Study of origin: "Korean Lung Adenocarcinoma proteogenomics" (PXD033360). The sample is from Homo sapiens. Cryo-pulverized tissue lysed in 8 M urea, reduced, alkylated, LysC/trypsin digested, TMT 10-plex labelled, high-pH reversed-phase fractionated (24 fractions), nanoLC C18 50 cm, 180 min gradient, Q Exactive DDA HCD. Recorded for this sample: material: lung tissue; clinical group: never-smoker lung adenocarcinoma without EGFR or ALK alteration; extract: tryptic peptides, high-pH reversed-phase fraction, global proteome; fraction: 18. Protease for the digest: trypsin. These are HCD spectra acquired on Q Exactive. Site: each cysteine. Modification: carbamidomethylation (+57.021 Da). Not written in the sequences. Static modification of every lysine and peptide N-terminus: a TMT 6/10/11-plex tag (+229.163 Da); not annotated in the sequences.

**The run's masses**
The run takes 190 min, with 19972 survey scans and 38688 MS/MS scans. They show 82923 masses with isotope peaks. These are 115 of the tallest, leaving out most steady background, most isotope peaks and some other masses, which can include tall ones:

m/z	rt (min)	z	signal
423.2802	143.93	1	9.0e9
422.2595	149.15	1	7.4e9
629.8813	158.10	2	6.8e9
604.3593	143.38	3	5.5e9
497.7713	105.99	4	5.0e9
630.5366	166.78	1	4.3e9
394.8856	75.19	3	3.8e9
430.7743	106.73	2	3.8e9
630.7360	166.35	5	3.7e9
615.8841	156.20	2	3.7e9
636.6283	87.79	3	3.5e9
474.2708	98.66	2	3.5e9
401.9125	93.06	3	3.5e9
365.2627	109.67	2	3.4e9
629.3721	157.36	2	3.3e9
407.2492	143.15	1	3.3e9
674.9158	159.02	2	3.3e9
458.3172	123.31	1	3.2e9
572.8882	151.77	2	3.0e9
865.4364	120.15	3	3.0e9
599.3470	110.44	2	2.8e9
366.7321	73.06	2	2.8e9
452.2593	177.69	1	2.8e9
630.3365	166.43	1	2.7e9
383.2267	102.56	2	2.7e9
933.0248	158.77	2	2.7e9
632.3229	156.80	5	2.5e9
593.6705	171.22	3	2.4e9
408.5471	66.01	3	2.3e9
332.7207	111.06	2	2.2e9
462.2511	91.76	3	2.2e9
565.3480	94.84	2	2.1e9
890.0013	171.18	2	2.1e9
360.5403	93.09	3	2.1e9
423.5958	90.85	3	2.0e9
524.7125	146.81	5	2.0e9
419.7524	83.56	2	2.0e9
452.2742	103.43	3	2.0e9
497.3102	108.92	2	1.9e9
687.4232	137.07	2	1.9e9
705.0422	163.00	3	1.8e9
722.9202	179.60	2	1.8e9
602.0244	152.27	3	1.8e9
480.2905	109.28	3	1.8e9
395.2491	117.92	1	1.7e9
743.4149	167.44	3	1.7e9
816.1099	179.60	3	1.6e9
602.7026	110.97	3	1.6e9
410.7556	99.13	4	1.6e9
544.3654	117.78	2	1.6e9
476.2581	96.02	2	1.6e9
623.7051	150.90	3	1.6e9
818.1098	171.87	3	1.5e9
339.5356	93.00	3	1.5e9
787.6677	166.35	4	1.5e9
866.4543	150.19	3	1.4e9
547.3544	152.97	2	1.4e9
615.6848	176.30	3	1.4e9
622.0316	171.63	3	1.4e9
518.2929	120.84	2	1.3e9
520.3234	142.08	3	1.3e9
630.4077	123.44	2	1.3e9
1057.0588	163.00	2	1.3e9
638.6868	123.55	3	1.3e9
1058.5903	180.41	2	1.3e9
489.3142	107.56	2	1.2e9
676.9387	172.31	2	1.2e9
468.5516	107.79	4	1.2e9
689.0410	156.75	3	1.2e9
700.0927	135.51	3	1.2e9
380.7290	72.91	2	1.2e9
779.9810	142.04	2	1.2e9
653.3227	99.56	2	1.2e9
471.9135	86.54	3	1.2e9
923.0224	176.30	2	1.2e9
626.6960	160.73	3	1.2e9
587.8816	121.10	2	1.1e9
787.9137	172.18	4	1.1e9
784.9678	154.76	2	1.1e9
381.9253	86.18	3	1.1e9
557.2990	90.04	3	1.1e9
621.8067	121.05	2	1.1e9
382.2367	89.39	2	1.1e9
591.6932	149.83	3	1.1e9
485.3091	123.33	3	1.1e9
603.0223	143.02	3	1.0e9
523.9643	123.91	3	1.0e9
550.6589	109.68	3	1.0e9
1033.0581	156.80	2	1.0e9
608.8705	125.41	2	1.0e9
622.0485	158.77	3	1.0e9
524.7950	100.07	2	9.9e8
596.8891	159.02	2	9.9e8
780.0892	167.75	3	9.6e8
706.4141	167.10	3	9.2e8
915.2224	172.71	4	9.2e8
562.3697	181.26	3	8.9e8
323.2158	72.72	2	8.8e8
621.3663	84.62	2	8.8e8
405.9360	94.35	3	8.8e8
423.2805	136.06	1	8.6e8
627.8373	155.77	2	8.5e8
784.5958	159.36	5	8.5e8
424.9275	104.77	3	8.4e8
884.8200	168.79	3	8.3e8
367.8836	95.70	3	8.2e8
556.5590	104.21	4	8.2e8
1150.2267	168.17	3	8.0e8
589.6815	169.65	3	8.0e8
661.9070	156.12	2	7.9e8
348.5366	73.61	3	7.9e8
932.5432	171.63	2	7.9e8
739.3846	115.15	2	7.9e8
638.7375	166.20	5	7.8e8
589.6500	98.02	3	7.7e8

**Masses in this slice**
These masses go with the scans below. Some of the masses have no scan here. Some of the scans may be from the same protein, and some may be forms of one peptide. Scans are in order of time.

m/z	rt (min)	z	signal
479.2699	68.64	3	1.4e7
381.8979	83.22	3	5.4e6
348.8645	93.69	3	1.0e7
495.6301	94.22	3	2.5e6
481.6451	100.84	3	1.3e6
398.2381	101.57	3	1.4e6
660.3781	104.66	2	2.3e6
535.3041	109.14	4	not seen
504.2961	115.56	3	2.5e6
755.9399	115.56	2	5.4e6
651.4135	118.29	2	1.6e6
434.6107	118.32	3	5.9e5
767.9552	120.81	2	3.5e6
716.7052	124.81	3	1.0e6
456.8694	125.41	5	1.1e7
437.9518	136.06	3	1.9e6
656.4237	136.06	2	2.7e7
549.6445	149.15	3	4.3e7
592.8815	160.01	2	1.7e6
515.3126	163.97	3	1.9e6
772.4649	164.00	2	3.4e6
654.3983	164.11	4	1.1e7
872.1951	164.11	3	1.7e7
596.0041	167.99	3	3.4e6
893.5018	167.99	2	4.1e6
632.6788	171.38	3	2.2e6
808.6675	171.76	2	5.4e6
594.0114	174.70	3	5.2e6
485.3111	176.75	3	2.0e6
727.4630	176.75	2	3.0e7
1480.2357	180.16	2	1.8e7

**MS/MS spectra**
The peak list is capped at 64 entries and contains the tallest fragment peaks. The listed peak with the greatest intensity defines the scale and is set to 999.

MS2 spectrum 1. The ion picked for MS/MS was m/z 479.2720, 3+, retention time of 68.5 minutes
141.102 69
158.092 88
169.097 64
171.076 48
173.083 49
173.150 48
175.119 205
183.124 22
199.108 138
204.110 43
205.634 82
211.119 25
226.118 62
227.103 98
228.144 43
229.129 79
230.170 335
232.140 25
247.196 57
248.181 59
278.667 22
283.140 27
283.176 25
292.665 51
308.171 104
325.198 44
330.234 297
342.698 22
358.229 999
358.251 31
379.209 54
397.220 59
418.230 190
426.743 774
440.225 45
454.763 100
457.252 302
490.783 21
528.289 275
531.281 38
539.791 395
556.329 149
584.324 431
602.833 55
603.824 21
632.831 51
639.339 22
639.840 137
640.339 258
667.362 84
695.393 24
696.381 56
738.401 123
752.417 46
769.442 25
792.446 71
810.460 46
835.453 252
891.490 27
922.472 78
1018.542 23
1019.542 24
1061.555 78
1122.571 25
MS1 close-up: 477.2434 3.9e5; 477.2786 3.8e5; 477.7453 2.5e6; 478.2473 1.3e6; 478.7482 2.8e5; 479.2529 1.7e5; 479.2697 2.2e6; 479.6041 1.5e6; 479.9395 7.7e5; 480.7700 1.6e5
Peptide: QPEPARAPQGR, 99%
Source protein: Thyroid receptor-interacting protein 6 (TRIP6, Q15654)
Ions assigned: int PA-CO 141.102 | y(1)-NH3 158.092 | int PA 169.097 | y(1) 175.119 | int PE-CO 199.108 | int PQ 226.118 | int PE 227.103 | int AR 228.144 | y(4)^2 229.129 | whole tag 230.170 | y(2) 232.140 | int PQG 283.140 | int PAR 325.198 | a(1) 330.234 | y(6)^2 342.698 | b(1) 358.229 | y(8)-NH3^2 418.230 | y(8)^2 426.743 | y(4)-NH3 440.225 | b(6)^2 454.763 | y(4) 457.252 | y(5) 528.289 | y(10)-NH3^2 531.281 | y(10)^2 539.791 | a(3) 556.329 | b(3) 584.324 | b(9)^2 602.833 | y(6)-NH3 667.362 | y(7)-NH3 738.401 | b(5) 752.417 | y(8)-NH3 835.453 | b(6)-NH3 891.490 | y(10)-NH3 1061.555

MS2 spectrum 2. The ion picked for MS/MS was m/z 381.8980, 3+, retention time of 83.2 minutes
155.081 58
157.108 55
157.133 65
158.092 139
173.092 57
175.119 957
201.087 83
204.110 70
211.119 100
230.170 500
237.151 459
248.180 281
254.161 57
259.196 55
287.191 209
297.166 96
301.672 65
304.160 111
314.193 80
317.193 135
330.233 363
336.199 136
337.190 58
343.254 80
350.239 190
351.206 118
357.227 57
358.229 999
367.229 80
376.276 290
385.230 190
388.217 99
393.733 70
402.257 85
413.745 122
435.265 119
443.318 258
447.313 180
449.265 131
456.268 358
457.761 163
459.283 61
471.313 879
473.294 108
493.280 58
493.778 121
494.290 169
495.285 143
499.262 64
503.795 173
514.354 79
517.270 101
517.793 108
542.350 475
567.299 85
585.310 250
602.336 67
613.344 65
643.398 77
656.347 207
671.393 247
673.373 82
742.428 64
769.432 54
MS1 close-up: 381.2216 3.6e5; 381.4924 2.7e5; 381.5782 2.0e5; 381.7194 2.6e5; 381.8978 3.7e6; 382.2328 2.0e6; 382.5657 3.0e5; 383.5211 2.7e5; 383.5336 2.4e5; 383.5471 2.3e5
Peptide: GALAEAARR, 99%
Source protein: Proline-rich AKT1 substrate 1 (AKT1S1, Q96B36)
Ions assigned: y(1)-H2O 157.108 | y(1)-NH3 158.092 | int AE-CO 173.092 | y(1) 175.119 | int AE 201.087 | whole tag 230.170 | y(4)^2 237.151 | a(1) 259.196 | b(1) 287.191 | y(5)^2 301.672 | y(2)-NH3 314.193 | a(2) 330.233 | y(6)^2 337.190 | b(2) 358.229 | y(3)-NH3 385.230 | y(7)^2 393.733 | y(3) 402.257 | a(3) 443.318 | y(4)-NH3 456.268 | b(3) 471.313 | y(4) 473.294 | a(4) 514.354 | b(4) 542.350 | y(5)-NH3 585.310 | y(5) 602.336 | a(5) 643.398 | y(6)-NH3 656.347 | b(5) 671.393 | y(6) 673.373 | b(6) 742.428 | y(7)-NH3 769.432

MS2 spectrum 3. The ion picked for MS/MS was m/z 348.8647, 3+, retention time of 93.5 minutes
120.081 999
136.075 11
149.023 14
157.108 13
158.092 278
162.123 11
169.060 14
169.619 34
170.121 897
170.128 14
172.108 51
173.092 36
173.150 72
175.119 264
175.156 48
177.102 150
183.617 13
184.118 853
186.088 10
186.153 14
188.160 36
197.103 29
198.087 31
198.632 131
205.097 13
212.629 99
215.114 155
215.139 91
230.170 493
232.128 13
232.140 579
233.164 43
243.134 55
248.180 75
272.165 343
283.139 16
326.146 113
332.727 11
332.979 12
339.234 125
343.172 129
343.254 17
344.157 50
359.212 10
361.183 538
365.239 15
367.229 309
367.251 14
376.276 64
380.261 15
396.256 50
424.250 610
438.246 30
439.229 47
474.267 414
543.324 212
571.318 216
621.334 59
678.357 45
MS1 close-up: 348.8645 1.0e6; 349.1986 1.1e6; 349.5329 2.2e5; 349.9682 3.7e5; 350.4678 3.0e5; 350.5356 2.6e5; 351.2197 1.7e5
Peptide: HGFLEGR, 99%
Source protein: DNA dC->dU-editing enzyme APOBEC-3G (APOBEC3G, Q9HC16)
Ions assigned: immonium F 120.081 | y(1)-H2O 157.108 | y(1)-NH3 158.092 | y(1) 175.119 | int GF-CO 177.102 | b(1)^2 184.118 | int GF 205.097 | b(2)^2 212.629 | y(2)-NH3 215.114 | int LE-CO 215.139 | whole tag 230.170 | y(2) 232.140 | int LE 243.134 | a(1) 339.234 | y(3)-H2O 343.172 | y(3)-NH3 344.157 | y(3) 361.183 | b(1) 367.229 | a(2) 396.256 | b(2) 424.250 | y(4) 474.267 | a(3) 543.324 | b(3) 571.318 | y(5) 621.334 | y(6) 678.357

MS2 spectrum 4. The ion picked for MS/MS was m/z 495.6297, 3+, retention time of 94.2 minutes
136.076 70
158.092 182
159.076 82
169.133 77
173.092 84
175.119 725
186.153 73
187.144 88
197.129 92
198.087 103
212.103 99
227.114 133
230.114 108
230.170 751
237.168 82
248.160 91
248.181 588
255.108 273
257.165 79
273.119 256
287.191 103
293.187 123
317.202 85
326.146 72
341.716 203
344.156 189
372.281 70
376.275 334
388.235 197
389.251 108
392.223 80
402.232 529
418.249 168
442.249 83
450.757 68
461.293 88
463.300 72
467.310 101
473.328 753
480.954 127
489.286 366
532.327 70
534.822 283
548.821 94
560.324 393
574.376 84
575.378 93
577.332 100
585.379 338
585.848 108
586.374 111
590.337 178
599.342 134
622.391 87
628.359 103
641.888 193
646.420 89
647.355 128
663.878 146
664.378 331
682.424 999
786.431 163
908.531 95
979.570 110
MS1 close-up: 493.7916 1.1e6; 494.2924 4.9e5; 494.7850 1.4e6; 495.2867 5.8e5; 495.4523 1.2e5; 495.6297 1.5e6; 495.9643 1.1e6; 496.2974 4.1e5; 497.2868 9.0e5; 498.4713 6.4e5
Peptide: no reliable match

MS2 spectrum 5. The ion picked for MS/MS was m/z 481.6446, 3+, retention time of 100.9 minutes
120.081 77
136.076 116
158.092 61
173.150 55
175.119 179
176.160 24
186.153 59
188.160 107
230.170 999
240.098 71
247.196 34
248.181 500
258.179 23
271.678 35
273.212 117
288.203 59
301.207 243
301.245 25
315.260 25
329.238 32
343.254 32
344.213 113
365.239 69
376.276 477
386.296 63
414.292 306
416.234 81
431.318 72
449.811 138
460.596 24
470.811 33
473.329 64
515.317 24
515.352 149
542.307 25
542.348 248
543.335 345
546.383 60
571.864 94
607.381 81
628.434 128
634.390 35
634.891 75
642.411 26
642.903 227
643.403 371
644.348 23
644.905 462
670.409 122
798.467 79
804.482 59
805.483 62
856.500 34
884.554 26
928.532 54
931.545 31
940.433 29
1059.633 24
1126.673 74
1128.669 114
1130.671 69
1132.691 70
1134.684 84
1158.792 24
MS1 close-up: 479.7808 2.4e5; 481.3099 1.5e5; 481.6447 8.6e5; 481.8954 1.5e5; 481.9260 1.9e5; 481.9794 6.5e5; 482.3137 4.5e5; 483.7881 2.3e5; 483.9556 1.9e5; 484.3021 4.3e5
Peptide: ALQQQLRK, 90%
Source protein: tRNA-dihydrouridine(47) synthase [NAD(P)(+)]-like (DUS3L, Q96G46)
Ions assigned: whole tag 230.170 | y(2)-NH3^2 258.179 | a(1) 273.212 | b(1) 301.207 | y(1) 376.276 | a(2) 386.296 | b(2) 414.292 | y(6)^2 515.317 | y(2)-NH3 515.352 | b(3) 542.348 | y(7)^2 571.864 | y(3)-NH3 628.434 | a(4) 642.411 | b(4) 670.409 | b(5) 798.467 | y(5)-NH3 884.554

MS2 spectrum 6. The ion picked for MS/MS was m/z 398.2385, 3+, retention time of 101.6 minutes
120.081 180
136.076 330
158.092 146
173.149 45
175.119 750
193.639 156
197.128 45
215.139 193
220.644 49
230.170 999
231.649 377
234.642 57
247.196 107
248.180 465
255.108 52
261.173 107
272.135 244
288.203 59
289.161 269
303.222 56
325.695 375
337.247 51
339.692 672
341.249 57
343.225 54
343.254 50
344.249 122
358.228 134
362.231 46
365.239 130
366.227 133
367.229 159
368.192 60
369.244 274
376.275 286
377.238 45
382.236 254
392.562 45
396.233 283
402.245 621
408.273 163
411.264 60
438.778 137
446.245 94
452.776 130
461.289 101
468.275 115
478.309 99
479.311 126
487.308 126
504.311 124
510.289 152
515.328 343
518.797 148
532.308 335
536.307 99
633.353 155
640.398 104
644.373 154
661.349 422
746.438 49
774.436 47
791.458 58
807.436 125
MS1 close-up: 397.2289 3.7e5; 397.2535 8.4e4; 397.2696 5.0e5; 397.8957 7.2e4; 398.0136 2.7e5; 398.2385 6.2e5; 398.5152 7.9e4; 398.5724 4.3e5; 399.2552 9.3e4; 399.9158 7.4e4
Peptide: RYELLNR, 99%
Source protein: EH domain-binding protein 1 (EHBP1, Q8NDI1)
Ions assigned: immonium Y 136.076 | y(1)-NH3 158.092 | y(1) 175.119 | b(1)^2 193.639 | whole tag 230.170 | y(2)-NH3 272.135 | y(2) 289.161 | b(3)^2 339.692 | parent-NH3^3 392.562 | b(4)^2 396.233 | y(3) 402.245 | b(5)^2 452.776 | y(4) 515.328 | b(2)-NH3 532.308 | y(5) 644.373 | b(3)-NH3 661.349 | b(4)-NH3 774.436 | b(4) 791.458 | y(6) 807.436

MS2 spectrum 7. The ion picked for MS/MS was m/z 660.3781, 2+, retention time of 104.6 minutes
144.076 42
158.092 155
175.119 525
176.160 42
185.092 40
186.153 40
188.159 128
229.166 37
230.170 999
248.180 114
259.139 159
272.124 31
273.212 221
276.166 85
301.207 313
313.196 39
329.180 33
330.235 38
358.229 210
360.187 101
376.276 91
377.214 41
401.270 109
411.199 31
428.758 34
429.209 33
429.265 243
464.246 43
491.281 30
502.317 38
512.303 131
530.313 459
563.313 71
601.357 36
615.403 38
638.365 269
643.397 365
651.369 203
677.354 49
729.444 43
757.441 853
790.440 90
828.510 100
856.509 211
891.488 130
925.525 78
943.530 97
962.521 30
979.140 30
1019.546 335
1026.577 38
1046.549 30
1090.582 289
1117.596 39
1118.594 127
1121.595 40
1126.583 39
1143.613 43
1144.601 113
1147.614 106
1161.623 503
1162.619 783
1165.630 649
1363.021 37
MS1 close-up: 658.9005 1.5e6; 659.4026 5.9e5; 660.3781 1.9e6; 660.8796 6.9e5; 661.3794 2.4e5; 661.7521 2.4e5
Peptide: AGATLNVSTTR, 99%
Source protein: Ankyrin repeat domain-containing protein 10 (ANKRD10, Q9NXR5)
Ions assigned: y(1)-NH3 158.092 | y(1) 175.119 | whole tag 230.170 | y(2)-NH3 259.139 | a(1) 273.212 | y(2) 276.166 | b(1) 301.207 | int TLN 329.180 | a(2) 330.235 | b(2) 358.229 | y(3)-NH3 360.187 | y(3) 377.214 | a(3) 401.270 | b(3) 429.265 | y(4) 464.246 | a(4) 502.317 | b(4)-H2O 512.303 | b(4) 530.313 | y(5) 563.313 | a(5) 615.403 | b(5) 643.397 | parent-H2O^2 651.369 | y(6) 677.354 | a(6) 729.444 | b(6) 757.441 | y(7) 790.440 | a(7) 828.510 | b(7) 856.509 | y(8) 891.488 | b(8)-H2O 925.525 | y(9) 962.521 | y(10) 1019.546 | b(9)-H2O 1026.577

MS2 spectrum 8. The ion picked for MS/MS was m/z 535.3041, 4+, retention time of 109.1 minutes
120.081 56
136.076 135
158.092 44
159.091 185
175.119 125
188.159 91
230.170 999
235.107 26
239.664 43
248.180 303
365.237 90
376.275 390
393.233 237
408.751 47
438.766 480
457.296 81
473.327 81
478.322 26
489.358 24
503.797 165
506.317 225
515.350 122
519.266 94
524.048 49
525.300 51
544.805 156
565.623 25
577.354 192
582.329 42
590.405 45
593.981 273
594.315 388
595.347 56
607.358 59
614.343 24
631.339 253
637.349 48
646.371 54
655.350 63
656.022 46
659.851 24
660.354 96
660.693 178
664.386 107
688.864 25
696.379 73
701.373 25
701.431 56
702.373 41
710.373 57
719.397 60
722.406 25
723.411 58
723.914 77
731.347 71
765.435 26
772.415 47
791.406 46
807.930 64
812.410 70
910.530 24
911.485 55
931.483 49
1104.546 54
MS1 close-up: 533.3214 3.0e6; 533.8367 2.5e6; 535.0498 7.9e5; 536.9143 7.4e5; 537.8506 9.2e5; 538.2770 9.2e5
Peptide: YIASTQRPDGTWRK as its M+1 isotope, 99%
Source protein: Partner of Y14 and mago (PYM1, Q9BRP8)
Ions assigned: immonium Y 136.076 | immonium W 159.091 | whole tag 230.170 | a(1) 365.237 | y(1) 376.275 | b(1) 393.233 | y(5)^2 438.766 | a(2) 478.322 | b(2) 506.317 | y(2)-NH3 515.350 | b(7)^2 525.300 | y(7)^2 544.805 | b(3) 577.354 | y(13)^3 582.329 | y(8)-NH3^2 614.343 | b(9)^2 631.339 | b(4)-H2O 646.371 | b(10)^2 659.851 | b(10)^2 M+1 660.354 | b(4) 664.386 | b(11)-H2O^2 701.373 | y(3)-NH3 701.431 | b(11)^2 710.373 | b(5) 765.435 | y(11)-NH3^2 772.415 | y(12)-NH3^2 807.930

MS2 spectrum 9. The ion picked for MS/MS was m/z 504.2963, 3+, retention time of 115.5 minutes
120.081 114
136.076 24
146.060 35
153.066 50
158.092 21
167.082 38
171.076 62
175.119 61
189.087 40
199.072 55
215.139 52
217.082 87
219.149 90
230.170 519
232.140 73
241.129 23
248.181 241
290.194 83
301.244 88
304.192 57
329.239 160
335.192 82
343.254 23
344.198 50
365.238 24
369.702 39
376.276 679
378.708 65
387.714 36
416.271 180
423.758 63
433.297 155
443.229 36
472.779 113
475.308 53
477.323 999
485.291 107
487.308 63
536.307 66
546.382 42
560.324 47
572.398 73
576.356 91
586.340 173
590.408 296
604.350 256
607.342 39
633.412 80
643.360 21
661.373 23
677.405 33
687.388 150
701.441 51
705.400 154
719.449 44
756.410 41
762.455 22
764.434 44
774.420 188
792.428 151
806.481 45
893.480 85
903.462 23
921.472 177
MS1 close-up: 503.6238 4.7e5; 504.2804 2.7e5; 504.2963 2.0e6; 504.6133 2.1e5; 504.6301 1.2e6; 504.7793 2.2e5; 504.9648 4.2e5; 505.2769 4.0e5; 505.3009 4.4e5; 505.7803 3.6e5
Peptide: VSSTTSELTK, 99%
Source protein: Golgin subfamily B member 1 (GOLGB1, Q14789)
Ions assigned: int ST-H2O 171.076 | int ST 189.087 | int SE-H2O 199.072 | int LT 215.139 | int SE 217.082 | whole tag 230.170 | a(1) 301.244 | b(1) 329.239 | y(1) 376.276 | b(2) 416.271 | a(3) 475.308 | y(2) 477.323 | b(3)-H2O 485.291 | y(3)-H2O 572.398 | a(4) 576.356 | b(4)-H2O 586.340 | y(3) 590.408 | b(4) 604.350 | a(5) 677.405 | b(5)-H2O 687.388 | y(4)-H2O 701.441 | b(5) 705.400 | y(4) 719.449 | a(6) 764.434 | b(6)-H2O 774.420 | b(6) 792.428 | y(5) 806.481 | a(7) 893.480 | b(7)-H2O 903.462 | b(7) 921.472

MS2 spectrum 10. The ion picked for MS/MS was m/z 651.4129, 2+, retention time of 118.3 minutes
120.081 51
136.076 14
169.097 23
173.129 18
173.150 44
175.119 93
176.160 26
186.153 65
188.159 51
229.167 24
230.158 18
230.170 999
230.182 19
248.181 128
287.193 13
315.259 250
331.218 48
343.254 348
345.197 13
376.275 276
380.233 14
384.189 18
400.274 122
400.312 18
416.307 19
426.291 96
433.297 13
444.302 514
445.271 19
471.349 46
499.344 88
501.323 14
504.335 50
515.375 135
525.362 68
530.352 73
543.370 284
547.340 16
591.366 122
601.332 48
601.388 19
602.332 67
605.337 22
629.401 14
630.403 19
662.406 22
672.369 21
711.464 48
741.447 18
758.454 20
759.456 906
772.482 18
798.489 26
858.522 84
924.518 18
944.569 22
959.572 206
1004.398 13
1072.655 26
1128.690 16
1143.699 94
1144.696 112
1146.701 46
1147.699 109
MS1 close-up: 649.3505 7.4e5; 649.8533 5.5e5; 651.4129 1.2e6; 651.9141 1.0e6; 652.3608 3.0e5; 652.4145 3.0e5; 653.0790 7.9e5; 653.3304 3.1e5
Peptide: ITVPASQK, 99%
Source protein: B-cell linker protein (BLNK, Q8WV28)
Ions assigned: int PA 169.097 | whole tag 230.170 | a(1) 315.259 | b(1) 343.254 | y(1) 376.275 | y(5)^2 380.233 | int PASQ 384.189 | a(2) 416.307 | b(2)-H2O 426.291 | b(2) 444.302 | y(2) 504.335 | a(3) 515.375 | b(3)-H2O 525.362 | b(3) 543.370 | y(3) 591.366 | y(4) 662.406 | b(5) 711.464 | y(5)-H2O 741.447 | y(5) 759.456 | b(6) 798.489 | y(6) 858.522 | y(7) 959.572

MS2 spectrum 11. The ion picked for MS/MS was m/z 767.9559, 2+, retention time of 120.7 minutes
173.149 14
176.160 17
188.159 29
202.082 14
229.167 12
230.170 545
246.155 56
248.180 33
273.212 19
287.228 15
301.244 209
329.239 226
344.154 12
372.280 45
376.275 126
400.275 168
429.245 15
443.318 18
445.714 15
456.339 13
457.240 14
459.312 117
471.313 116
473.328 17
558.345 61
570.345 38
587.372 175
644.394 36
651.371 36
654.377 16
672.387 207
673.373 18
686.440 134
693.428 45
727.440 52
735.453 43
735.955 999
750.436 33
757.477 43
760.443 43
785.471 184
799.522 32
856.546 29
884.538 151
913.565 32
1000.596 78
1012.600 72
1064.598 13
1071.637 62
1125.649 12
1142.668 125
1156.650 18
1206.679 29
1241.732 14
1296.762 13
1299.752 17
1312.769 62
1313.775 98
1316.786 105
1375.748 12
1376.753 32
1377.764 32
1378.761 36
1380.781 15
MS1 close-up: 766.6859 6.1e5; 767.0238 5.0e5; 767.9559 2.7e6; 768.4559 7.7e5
Peptide: VAASNIVQM(ox)K, 99%
Source protein: Proteasome subunit beta type-2 (PSMB2, P49721)
Ions assigned: whole tag 230.170 | a(1) 301.244 | b(1) 329.239 | int AASN 344.154 | a(2) 372.280 | y(1) 376.275 | b(2) 400.275 | a(3) 443.318 | y(2)-CH4SO 459.312 | b(3) 471.313 | b(4) 558.345 | y(3)-CH4SO 587.372 | a(5) 644.394 | y(3) 651.371 | b(5)-H2O 654.377 | b(5) 672.387 | y(4)-CH4SO 686.440 | parent-CH4SO^2 735.955 | y(4) 750.436 | a(6) 757.477 | b(6) 785.471 | y(5)-CH4SO 799.522 | a(7) 856.546 | b(7) 884.538 | y(6)-CH4SO 913.565 | y(7)-CH4SO 1000.596 | b(8) 1012.600 | y(7) 1064.598 | y(8)-CH4SO 1071.637 | y(9)-CH4SO 1142.668 | y(9) 1206.679

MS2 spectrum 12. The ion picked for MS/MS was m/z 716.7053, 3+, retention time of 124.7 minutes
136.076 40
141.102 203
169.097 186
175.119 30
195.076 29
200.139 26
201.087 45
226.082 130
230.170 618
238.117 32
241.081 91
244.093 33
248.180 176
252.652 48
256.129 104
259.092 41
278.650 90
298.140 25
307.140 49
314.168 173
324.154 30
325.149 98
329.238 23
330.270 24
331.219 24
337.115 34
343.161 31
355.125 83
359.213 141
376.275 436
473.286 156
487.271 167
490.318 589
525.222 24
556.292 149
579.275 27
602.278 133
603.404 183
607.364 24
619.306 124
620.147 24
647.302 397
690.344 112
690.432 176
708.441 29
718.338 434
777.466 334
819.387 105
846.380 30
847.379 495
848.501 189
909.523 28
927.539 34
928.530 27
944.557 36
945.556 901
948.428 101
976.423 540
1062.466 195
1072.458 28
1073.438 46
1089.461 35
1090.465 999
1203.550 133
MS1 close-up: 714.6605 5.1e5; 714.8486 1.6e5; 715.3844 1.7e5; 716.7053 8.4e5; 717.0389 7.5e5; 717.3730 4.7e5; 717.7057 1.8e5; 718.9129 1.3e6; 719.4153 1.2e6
Peptide: EQCAEENIPASSLNK, 99%
Source protein: Integrator complex subunit 6 (INTS6, Q9UL03)
Ions assigned: int PA-CO 141.102 | int PA 169.097 | int AE 201.087 | int EN-H2O 226.082 | whole tag 230.170 | int PAS-H2O 238.117 | int EE-H2O 241.081 | int EN 244.093 | int PAS 256.129 | int EE 259.092 | a(1) 331.219 | int PASS 343.161 | b(1) 359.213 | y(1) 376.275 | y(7)^2 473.286 | b(2) 487.271 | y(2) 490.318 | y(3) 603.404 | a(3) 619.306 | b(3) 647.302 | a(4) 690.344 | y(4) 690.432 | b(4) 718.338 | y(5) 777.466 | a(5) 819.387 | b(5) 847.379 | y(6) 848.501 | y(7)-H2O 927.539 | y(7)-NH3 928.530 | y(7) 945.556 | a(6) 948.428 | b(6) 976.423 | a(7) 1062.466 | b(7)-H2O 1072.458 | b(7)-NH3 1073.438 | b(7) 1090.465 | b(8) 1203.550

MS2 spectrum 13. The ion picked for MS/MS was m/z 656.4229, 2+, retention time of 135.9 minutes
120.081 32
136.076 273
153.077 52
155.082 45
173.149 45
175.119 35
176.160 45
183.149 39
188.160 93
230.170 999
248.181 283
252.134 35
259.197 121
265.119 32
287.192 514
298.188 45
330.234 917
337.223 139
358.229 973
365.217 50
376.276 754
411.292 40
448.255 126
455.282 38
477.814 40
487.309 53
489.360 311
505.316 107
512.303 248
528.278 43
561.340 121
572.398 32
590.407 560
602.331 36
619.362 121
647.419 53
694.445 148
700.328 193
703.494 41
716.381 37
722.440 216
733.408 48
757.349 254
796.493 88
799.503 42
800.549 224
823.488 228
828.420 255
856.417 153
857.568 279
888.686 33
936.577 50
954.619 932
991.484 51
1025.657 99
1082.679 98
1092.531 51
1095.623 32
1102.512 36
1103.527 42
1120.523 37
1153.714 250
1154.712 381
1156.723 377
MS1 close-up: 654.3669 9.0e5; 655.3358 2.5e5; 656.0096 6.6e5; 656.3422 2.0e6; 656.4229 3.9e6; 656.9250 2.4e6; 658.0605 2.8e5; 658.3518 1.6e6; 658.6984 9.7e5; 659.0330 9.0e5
Peptide: GAPGPLTLK, 99%
Source protein: Zyxin (ZYX, Q15942)
Ions assigned: int PG 155.082 | whole tag 230.170 | int PGP 252.134 | a(1) 259.197 | b(1) 287.192 | a(2) 330.234 | b(2) 358.229 | int PGPL 365.217 | y(1) 376.276 | b(3) 455.282 | y(7)^2 477.814 | y(2) 489.360 | b(4) 512.303 | y(3)-H2O 572.398 | y(3) 590.407 | parent-H2O^2 647.419 | a(6) 694.445 | y(4) 703.494 | b(6) 722.440 | y(5) 800.549 | b(7) 823.488 | y(6) 857.568 | b(8) 936.577 | y(7) 954.619 | y(8) 1025.657

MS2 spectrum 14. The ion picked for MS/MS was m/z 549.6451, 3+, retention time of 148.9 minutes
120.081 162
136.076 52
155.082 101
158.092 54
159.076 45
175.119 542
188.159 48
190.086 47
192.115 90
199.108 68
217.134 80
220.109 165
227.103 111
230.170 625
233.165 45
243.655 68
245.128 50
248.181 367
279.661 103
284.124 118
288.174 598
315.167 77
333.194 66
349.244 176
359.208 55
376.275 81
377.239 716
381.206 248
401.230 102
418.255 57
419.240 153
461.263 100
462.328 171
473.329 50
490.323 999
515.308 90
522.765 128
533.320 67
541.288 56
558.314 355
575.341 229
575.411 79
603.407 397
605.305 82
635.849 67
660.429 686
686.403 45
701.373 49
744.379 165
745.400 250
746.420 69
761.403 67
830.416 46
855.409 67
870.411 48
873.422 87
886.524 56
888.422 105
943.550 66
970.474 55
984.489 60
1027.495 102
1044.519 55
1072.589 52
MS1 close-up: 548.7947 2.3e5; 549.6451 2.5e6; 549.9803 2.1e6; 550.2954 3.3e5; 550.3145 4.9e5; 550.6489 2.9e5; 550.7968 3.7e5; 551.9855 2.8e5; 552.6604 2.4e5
Peptide: FLIGPEGEPFRR, 99%
Source protein: Glutathione peroxidase 2 (GPX2, P18283)
Ions assigned: immonium F 120.081 | int GP 155.082 | y(1)-NH3 158.092 | y(1) 175.119 | int PE-CO 199.108 | int PF-CO 217.134 | int PE 227.103 | whole tag 230.170 | int PF 245.128 | y(4)-NH3^2 279.661 | int GPE 284.124 | y(4)^2 288.174 | a(1) 349.244 | b(1) 377.239 | y(6)^2 381.206 | int PFR 401.230 | y(3)-NH3 461.263 | a(2) 462.328 | b(2) 490.323 | y(9)^2 522.765 | y(4)-NH3 558.314 | y(4) 575.341 | a(3) 575.411 | b(3) 603.407 | y(11)^2 635.849 | b(4) 660.429 | y(6)-NH3 744.379 | y(6) 761.403 | y(7)-NH3 873.422 | b(6) 886.524 | b(7) 943.550 | y(8)-NH3 970.474 | y(9)-NH3 1027.495 | y(9) 1044.519 | b(8) 1072.589

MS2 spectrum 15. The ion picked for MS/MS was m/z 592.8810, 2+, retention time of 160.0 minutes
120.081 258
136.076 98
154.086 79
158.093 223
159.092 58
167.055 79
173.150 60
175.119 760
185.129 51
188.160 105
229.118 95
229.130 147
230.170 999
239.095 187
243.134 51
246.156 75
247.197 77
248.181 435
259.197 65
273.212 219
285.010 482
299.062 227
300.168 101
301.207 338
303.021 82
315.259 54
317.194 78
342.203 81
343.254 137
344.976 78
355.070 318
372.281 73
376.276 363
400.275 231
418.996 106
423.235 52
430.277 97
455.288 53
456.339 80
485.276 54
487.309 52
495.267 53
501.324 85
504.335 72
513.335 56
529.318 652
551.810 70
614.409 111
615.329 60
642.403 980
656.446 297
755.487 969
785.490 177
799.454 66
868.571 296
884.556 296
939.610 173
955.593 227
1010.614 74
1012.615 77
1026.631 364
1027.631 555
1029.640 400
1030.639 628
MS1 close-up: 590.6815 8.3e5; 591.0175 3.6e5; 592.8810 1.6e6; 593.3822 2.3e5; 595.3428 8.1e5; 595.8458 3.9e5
Peptide: AVELLLAAR, 99%
Source protein: Intraflagellar transport protein 140 homolog (IFT140, Q96RY7)
Ions assigned: y(1)-NH3 158.093 | y(1) 175.119 | int LA 185.129 | int VE 229.118 | y(2)-NH3 229.130 | whole tag 230.170 | int EL 243.134 | y(2) 246.156 | a(1) 273.212 | y(3)-NH3 300.168 | b(1) 301.207 | y(3) 317.194 | int VEL 342.203 | a(2) 372.281 | b(2) 400.275 | y(4) 430.277 | int VELL 455.288 | a(3) 501.324 | b(3) 529.318 | a(4) 614.409 | b(4) 642.403 | y(6) 656.446 | b(5) 755.487 | y(7) 785.490 | b(6) 868.571 | y(8) 884.556 | b(7) 939.610

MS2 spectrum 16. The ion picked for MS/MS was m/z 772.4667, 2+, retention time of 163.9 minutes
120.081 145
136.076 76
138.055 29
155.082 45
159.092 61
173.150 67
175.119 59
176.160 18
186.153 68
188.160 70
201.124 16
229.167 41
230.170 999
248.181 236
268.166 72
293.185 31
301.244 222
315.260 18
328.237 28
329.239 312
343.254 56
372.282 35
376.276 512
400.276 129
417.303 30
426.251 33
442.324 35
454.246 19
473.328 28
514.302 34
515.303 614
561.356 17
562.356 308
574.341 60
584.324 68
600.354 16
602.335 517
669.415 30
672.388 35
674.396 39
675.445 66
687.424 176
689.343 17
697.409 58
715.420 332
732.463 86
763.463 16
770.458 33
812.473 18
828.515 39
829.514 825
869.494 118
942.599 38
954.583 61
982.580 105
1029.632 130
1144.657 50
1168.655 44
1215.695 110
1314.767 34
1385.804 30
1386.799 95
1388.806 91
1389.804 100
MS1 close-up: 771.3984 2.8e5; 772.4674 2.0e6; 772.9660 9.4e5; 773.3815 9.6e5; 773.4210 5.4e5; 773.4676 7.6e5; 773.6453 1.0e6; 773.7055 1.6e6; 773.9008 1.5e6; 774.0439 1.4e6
Peptide: VADSLPGLWK, 99%
Source protein: Multimerin-2 (MMRN2, Q9H8L6)
Ions assigned: int PG 155.082 | immonium W 159.092 | int SL 201.124 | whole tag 230.170 | int LPG 268.166 | a(1) 301.244 | b(1) 329.239 | a(2) 372.282 | y(1) 376.276 | b(2) 400.276 | int PGLW 454.246 | b(3) 515.303 | y(2) 562.356 | a(4) 574.341 | b(4)-H2O 584.324 | b(4) 602.335 | y(3) 675.445 | a(5) 687.424 | b(5)-H2O 697.409 | b(5) 715.420 | y(4) 732.463 | parent-H2O^2 763.463 | b(6) 812.473 | y(5) 829.514 | b(7) 869.494 | y(6) 942.599 | a(8) 954.583 | b(8) 982.580 | y(7) 1029.632 | y(8) 1144.657 | b(9) 1168.655 | y(9) 1215.695

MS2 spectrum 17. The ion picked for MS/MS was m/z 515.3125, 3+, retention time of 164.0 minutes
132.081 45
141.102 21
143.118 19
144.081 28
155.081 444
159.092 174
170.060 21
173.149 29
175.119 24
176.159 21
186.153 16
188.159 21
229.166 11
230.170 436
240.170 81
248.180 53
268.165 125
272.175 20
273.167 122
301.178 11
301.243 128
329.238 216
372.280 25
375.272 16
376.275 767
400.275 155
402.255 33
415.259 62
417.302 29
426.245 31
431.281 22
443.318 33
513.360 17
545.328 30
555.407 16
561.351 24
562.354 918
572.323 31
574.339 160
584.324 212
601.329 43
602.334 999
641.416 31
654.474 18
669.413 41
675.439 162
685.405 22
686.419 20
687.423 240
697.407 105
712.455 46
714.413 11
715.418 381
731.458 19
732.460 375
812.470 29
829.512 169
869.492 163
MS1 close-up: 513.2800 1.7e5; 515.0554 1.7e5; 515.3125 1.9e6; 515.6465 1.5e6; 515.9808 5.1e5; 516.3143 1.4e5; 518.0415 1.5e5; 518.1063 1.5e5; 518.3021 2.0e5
The same neutral mass as scan 16, at another charge and at about the same time. Shared peaks include scan 16's b(5), b(6), b(7), y(1), y(2), y(3), y(4) and y(5).
Peptide: VADSLPGLWK, 99%
Source protein: Multimerin-2 (MMRN2, Q9H8L6)
Ions assigned: int PG 155.081 | immonium W 159.092 | whole tag 230.170 | int LPG 268.165 | y(2)-NH3^2 273.167 | a(1) 301.243 | b(1) 329.238 | a(2) 372.280 | y(1) 376.275 | b(2) 400.275 | y(5)^2 415.259 | y(2)-NH3 545.328 | y(2) 562.354 | a(4) 574.339 | b(4)-H2O 584.324 | b(4) 602.334 | y(3) 675.439 | a(5) 687.423 | b(5)-H2O 697.407 | b(5) 715.418 | y(4) 732.460 | b(6) 812.470 | y(5) 829.512 | b(7) 869.492

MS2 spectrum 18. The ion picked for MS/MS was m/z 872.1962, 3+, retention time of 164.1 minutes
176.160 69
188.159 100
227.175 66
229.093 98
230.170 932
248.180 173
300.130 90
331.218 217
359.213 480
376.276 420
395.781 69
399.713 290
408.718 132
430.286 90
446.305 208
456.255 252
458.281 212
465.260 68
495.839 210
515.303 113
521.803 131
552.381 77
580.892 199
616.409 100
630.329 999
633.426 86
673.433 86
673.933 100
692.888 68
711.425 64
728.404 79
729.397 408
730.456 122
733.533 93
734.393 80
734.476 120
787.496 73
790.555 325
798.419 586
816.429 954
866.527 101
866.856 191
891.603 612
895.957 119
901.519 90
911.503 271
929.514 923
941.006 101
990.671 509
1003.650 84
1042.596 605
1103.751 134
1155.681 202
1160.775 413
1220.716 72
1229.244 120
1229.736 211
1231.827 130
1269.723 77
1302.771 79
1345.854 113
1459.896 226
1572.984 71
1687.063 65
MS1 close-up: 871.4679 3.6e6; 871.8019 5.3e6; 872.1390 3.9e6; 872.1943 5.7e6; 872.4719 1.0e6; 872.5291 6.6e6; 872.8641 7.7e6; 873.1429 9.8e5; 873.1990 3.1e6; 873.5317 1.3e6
Peptide: EVGDVSILINNAGIVTGKK, 99%
Source protein: Epidermal retinol dehydrogenase 2 (SDR16C5, Q8N3Y7)
Ions assigned: int IL 227.175 | int NN 229.093 | whole tag 230.170 | int NNA 300.130 | a(1) 331.218 | b(1) 359.213 | y(1) 376.276 | y(3)^2 395.781 | a(2) 430.286 | y(4)^2 446.305 | b(2) 458.281 | y(5)^2 495.839 | b(3) 515.303 | y(6)^2 552.381 | y(7)^2 580.892 | y(8)^2 616.409 | b(4) 630.329 | y(9)^2 673.433 | y(9)^2 M+1 673.933 | b(5) 729.397 | y(10)^2 730.456 | y(2) 733.533 | y(3) 790.555 | b(6)-H2O 798.419 | b(6) 816.429 | parent-NH3^3 866.527 | parent-NH3^3 M+1 866.856 | y(4) 891.603 | a(7) 901.519 | b(7)-H2O 911.503 | b(7) 929.514 | y(5) 990.671 | b(8) 1042.596 | y(6) 1103.751 | b(9) 1155.681 | y(7) 1160.775 | b(10) 1269.723 | y(9) 1345.854 | y(10) 1459.896 | y(11) 1572.984

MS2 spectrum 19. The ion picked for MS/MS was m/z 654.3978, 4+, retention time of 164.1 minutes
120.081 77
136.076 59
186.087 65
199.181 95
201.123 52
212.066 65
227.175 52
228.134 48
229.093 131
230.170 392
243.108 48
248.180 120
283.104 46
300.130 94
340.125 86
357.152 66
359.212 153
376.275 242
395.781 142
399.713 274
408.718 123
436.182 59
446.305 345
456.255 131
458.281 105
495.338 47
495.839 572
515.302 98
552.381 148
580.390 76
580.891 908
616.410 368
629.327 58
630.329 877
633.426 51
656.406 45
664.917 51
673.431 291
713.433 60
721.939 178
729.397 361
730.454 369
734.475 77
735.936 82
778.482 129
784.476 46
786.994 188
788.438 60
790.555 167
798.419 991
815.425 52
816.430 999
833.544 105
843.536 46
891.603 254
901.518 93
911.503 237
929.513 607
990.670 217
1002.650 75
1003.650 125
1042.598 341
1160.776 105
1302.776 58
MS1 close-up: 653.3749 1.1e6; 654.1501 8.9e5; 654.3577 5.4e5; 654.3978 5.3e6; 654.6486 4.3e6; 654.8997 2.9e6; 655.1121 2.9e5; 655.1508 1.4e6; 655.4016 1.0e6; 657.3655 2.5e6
Same neutral mass as scan 18, in a different charge state and at about the same time. The peaks in common include that scan's y(5), y(5)^2, y(6)^2, y(7), y(7)^2, y(8)^2, y(9)^2 and y(10)^2.
Peptide: EVGDVSILINNAGIVTGKK, 99%
Source protein: Epidermal retinol dehydrogenase 2 (SDR16C5, Q8N3Y7)
Ions assigned: int NA 186.087 | int IL-CO 199.181 | int SI 201.123 | int IL 227.175 | int IN 228.134 | int NN 229.093 | whole tag 230.170 | int NAG 243.108 | int NNA 300.130 | int NNAG 357.152 | b(1) 359.212 | y(1) 376.275 | y(3)^2 395.781 | y(4)^2 446.305 | b(2) 458.281 | y(5)^2 495.839 | b(3) 515.302 | y(6)^2 552.381 | y(7)^2 580.891 | y(8)^2 616.410 | b(4) 630.329 | y(9)-NH3^2 664.917 | y(9)^2 673.431 | y(10)-NH3^2 721.939 | b(5) 729.397 | y(10)^2 730.454 | y(11)-NH3^2 778.482 | y(11)^2 786.994 | a(6) 788.438 | y(3) 790.555 | b(6)-H2O 798.419 | b(6) 816.430 | y(12)^2 843.536 | y(4) 891.603 | a(7) 901.518 | b(7)-H2O 911.503 | b(7) 929.513 | y(5) 990.670 | b(8) 1042.598 | y(7) 1160.776

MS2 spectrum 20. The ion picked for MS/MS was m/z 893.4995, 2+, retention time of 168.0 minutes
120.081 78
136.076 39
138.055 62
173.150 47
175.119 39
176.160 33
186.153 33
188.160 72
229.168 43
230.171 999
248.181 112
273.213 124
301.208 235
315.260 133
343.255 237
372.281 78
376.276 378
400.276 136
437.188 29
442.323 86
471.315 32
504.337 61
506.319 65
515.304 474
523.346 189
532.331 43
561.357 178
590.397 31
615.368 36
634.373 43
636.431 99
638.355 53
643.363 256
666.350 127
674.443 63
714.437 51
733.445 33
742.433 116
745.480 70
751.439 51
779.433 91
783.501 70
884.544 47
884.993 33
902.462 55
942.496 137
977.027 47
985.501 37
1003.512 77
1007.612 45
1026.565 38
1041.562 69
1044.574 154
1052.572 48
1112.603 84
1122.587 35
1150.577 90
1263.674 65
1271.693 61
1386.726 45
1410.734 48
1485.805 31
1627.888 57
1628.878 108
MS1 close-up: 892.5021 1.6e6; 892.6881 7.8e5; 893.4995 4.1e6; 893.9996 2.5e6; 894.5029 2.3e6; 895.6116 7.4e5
Peptide: AVDQVCTFLFK, 99%
Source protein: E3 ubiquitin-protein ligase RNF113A (RNF113A, O15541)
Ions assigned: immonium F 120.081 | whole tag 230.171 | a(1) 273.213 | b(1) 301.208 | a(2) 372.281 | y(1) 376.276 | b(2) 400.276 | y(2)-NH3 506.319 | b(3) 515.304 | y(2) 523.346 | a(4) 615.368 | y(3) 636.431 | b(4) 643.363 | a(5) 714.437 | b(5) 742.433 | y(4) 783.501 | y(5) 884.544 | parent-NH3^2 884.993 | b(6) 902.462 | b(7)-H2O 985.501 | b(7) 1003.512 | y(6)-H2O 1026.565 | y(6) 1044.574 | a(8) 1122.587 | b(8) 1150.577 | b(9) 1263.674 | y(8) 1271.693 | y(9) 1386.726 | b(10) 1410.734 | y(10) 1485.805

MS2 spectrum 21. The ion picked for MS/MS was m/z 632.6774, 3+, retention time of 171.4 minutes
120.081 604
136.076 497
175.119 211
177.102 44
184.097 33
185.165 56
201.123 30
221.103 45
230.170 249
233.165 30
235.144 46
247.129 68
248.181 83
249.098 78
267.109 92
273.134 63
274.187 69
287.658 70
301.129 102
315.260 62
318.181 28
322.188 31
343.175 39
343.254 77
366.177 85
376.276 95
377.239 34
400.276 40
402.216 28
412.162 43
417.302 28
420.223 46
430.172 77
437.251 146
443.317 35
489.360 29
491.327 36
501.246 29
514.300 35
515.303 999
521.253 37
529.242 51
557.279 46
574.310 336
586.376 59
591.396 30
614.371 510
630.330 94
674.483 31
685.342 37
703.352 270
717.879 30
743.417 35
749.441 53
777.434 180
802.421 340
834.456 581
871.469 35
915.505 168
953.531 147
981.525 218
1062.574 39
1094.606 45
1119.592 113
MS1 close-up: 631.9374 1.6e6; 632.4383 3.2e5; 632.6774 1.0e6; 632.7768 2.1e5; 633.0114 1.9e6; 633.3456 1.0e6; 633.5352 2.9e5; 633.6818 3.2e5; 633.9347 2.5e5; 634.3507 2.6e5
Peptide: IGDVYGFLVEHYVR, 99%
Source protein: Intraflagellar transport protein 140 homolog (IFT140, Q96RY7)
Ions assigned: immonium F 120.081 | immonium Y 136.076 | y(1) 175.119 | whole tag 230.170 | int EH-H2O 249.098 | int EH 267.109 | int HY-CO 273.134 | y(2) 274.187 | y(4)^2 287.658 | int HY 301.129 | a(1) 315.260 | int GFL 318.181 | y(5)-H2O^2 343.175 | b(1) 343.254 | int VEH 366.177 | b(2) 400.276 | int EHY-H2O 412.162 | y(3)-NH3 420.223 | int EHY 430.172 | y(3) 437.251 | b(3) 515.303 | int VEHY 529.242 | y(4)-NH3 557.279 | y(4) 574.310 | a(4) 586.376 | b(4) 614.371 | y(5)-H2O 685.342 | y(5) 703.352 | a(5) 749.441 | b(5) 777.434 | y(6) 802.421 | b(6) 834.456 | y(7) 915.505 | a(7) 953.531 | b(7) 981.525 | y(8) 1062.574 | b(8) 1094.606 | y(9) 1119.592

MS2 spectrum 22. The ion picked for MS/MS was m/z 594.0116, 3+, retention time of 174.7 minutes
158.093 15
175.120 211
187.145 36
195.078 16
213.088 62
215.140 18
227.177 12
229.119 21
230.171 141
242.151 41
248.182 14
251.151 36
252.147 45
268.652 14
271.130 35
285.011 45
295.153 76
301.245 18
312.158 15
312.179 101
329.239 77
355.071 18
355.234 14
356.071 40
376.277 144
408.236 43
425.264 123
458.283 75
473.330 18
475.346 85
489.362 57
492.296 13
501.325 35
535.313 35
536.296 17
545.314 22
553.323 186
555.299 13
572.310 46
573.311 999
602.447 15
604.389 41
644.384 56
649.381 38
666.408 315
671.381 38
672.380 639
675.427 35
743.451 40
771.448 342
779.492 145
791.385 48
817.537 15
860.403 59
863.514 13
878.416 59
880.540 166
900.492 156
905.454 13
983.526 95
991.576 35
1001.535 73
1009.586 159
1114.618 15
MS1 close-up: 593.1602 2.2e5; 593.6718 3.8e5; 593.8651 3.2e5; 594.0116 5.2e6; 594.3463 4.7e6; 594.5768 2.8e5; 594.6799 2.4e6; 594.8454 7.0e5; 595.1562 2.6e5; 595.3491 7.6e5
Peptide: VEDVVETLLQLHR, 99%
Source protein: Protein FAN (NSMAF, Q92636)
Ions assigned: y(1)-NH3 158.093 | y(1) 175.120 | int TL-CO 187.145 | int TL 215.140 | int LL 227.177 | int VE 229.119 | whole tag 230.171 | int LQ 242.151 | int LH 251.151 | y(4)-NH3^2 268.652 | y(2)-NH3 295.153 | a(1) 301.245 | y(2) 312.179 | b(1) 329.239 | int LLQ 355.234 | y(3)-NH3 408.236 | y(3) 425.264 | b(2) 458.283 | int LQLH 492.296 | y(4)-H2O 535.313 | y(4)-NH3 536.296 | a(3) 545.314 | y(4) 553.323 | b(3)-H2O 555.299 | b(3) 573.311 | a(4) 644.384 | y(5)-NH3 649.381 | y(5) 666.408 | b(4) 672.380 | a(5) 743.451 | b(5) 771.448 | y(6) 779.492 | y(7)-NH3 863.514 | y(7) 880.540 | b(6) 900.492 | b(7)-H2O 983.526 | y(8)-H2O 991.576 | b(7) 1001.535 | y(8) 1009.586 | b(8) 1114.618

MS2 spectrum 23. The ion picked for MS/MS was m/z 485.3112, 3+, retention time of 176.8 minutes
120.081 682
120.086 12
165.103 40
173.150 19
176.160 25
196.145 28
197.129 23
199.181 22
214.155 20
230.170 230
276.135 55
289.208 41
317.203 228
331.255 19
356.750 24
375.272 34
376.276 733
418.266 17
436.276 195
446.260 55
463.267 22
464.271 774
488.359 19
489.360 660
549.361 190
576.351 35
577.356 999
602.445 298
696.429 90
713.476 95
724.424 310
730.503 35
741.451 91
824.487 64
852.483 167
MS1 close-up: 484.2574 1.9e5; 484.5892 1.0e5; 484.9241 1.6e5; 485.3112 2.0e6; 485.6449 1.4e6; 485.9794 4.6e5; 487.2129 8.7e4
Peptide: SFLFQLLK, 99%
Source protein: Cyclin-dependent kinase 5 (CDK5, Q00535)
Ions assigned: immonium F 120.081 | whole tag 230.170 | int FQ 276.135 | a(1) 289.208 | b(1) 317.203 | y(1) 376.276 | a(2) 436.276 | b(2)-H2O 446.260 | b(2) 464.271 | y(2) 489.360 | a(3) 549.361 | b(3) 577.356 | y(3) 602.445 | a(4) 696.429 | y(4)-NH3 713.476 | b(4) 724.424 | y(4) 730.503 | a(5) 824.487 | b(5) 852.483

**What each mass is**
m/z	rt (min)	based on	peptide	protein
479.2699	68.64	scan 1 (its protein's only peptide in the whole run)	QPEPARAPQGR	TRIP6 (rests on one peptide)
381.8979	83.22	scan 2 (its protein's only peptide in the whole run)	GALAEAARR	AKT1S1 (rests on one peptide)
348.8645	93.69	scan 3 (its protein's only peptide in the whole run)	HGFLEGR	APOBEC3G (rests on one peptide)
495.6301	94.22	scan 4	no label	-
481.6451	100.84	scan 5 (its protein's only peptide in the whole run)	ALQQQLRK	DUS3L (rests on one peptide)
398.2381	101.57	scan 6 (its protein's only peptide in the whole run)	RYELLNR	EHBP1 (rests on one peptide)
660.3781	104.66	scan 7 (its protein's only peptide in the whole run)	AGATLNVSTTR	ANKRD10 (rests on one peptide)
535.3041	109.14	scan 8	YIASTQRPDGTWRK as its M+1 isotope	PYM1
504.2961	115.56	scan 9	VSSTTSELTK	GOLGB1
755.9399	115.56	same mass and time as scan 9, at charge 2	VSSTTSELTK	GOLGB1
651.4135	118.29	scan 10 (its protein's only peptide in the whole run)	ITVPASQK	BLNK (rests on one peptide)
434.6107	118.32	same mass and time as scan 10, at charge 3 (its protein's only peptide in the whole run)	ITVPASQK	BLNK (rests on one peptide)
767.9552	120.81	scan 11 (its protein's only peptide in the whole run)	VAASNIVQM(ox)K	PSMB2 (rests on one peptide)
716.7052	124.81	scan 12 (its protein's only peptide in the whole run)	EQCAEENIPASSLNK	INTS6 (rests on one peptide)
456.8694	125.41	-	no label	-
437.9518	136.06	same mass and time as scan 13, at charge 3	GAPGPLTLK	ZYX
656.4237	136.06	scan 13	GAPGPLTLK	ZYX
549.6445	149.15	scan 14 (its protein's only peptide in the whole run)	FLIGPEGEPFRR	GPX2 (rests on one peptide)
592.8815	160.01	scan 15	AVELLLAAR	IFT140
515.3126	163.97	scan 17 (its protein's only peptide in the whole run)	VADSLPGLWK	MMRN2 (rests on one peptide)
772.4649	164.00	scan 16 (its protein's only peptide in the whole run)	VADSLPGLWK	MMRN2 (rests on one peptide)
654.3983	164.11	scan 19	EVGDVSILINNAGIVTGKK	SDR16C5
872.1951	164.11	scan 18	EVGDVSILINNAGIVTGKK	SDR16C5
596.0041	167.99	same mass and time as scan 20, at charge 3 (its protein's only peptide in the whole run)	AVDQVCTFLFK	RNF113A (rests on one peptide)
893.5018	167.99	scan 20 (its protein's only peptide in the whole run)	AVDQVCTFLFK	RNF113A (rests on one peptide)
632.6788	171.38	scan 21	IGDVYGFLVEHYVR	IFT140
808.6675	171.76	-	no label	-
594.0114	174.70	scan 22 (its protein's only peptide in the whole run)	VEDVVETLLQLHR	NSMAF (rests on one peptide)
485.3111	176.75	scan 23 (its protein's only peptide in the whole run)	SFLFQLLK	CDK5 (rests on one peptide)
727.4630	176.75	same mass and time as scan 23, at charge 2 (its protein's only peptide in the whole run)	SFLFQLLK	CDK5 (rests on one peptide)
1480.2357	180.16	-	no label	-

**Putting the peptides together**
- Scans 15 and 21: 2 peptides of Intraflagellar transport protein 140 homolog (IFT140, Q96RY7). These scans cover residues 1142-1150 and 1375-1388 of its 1462 residues.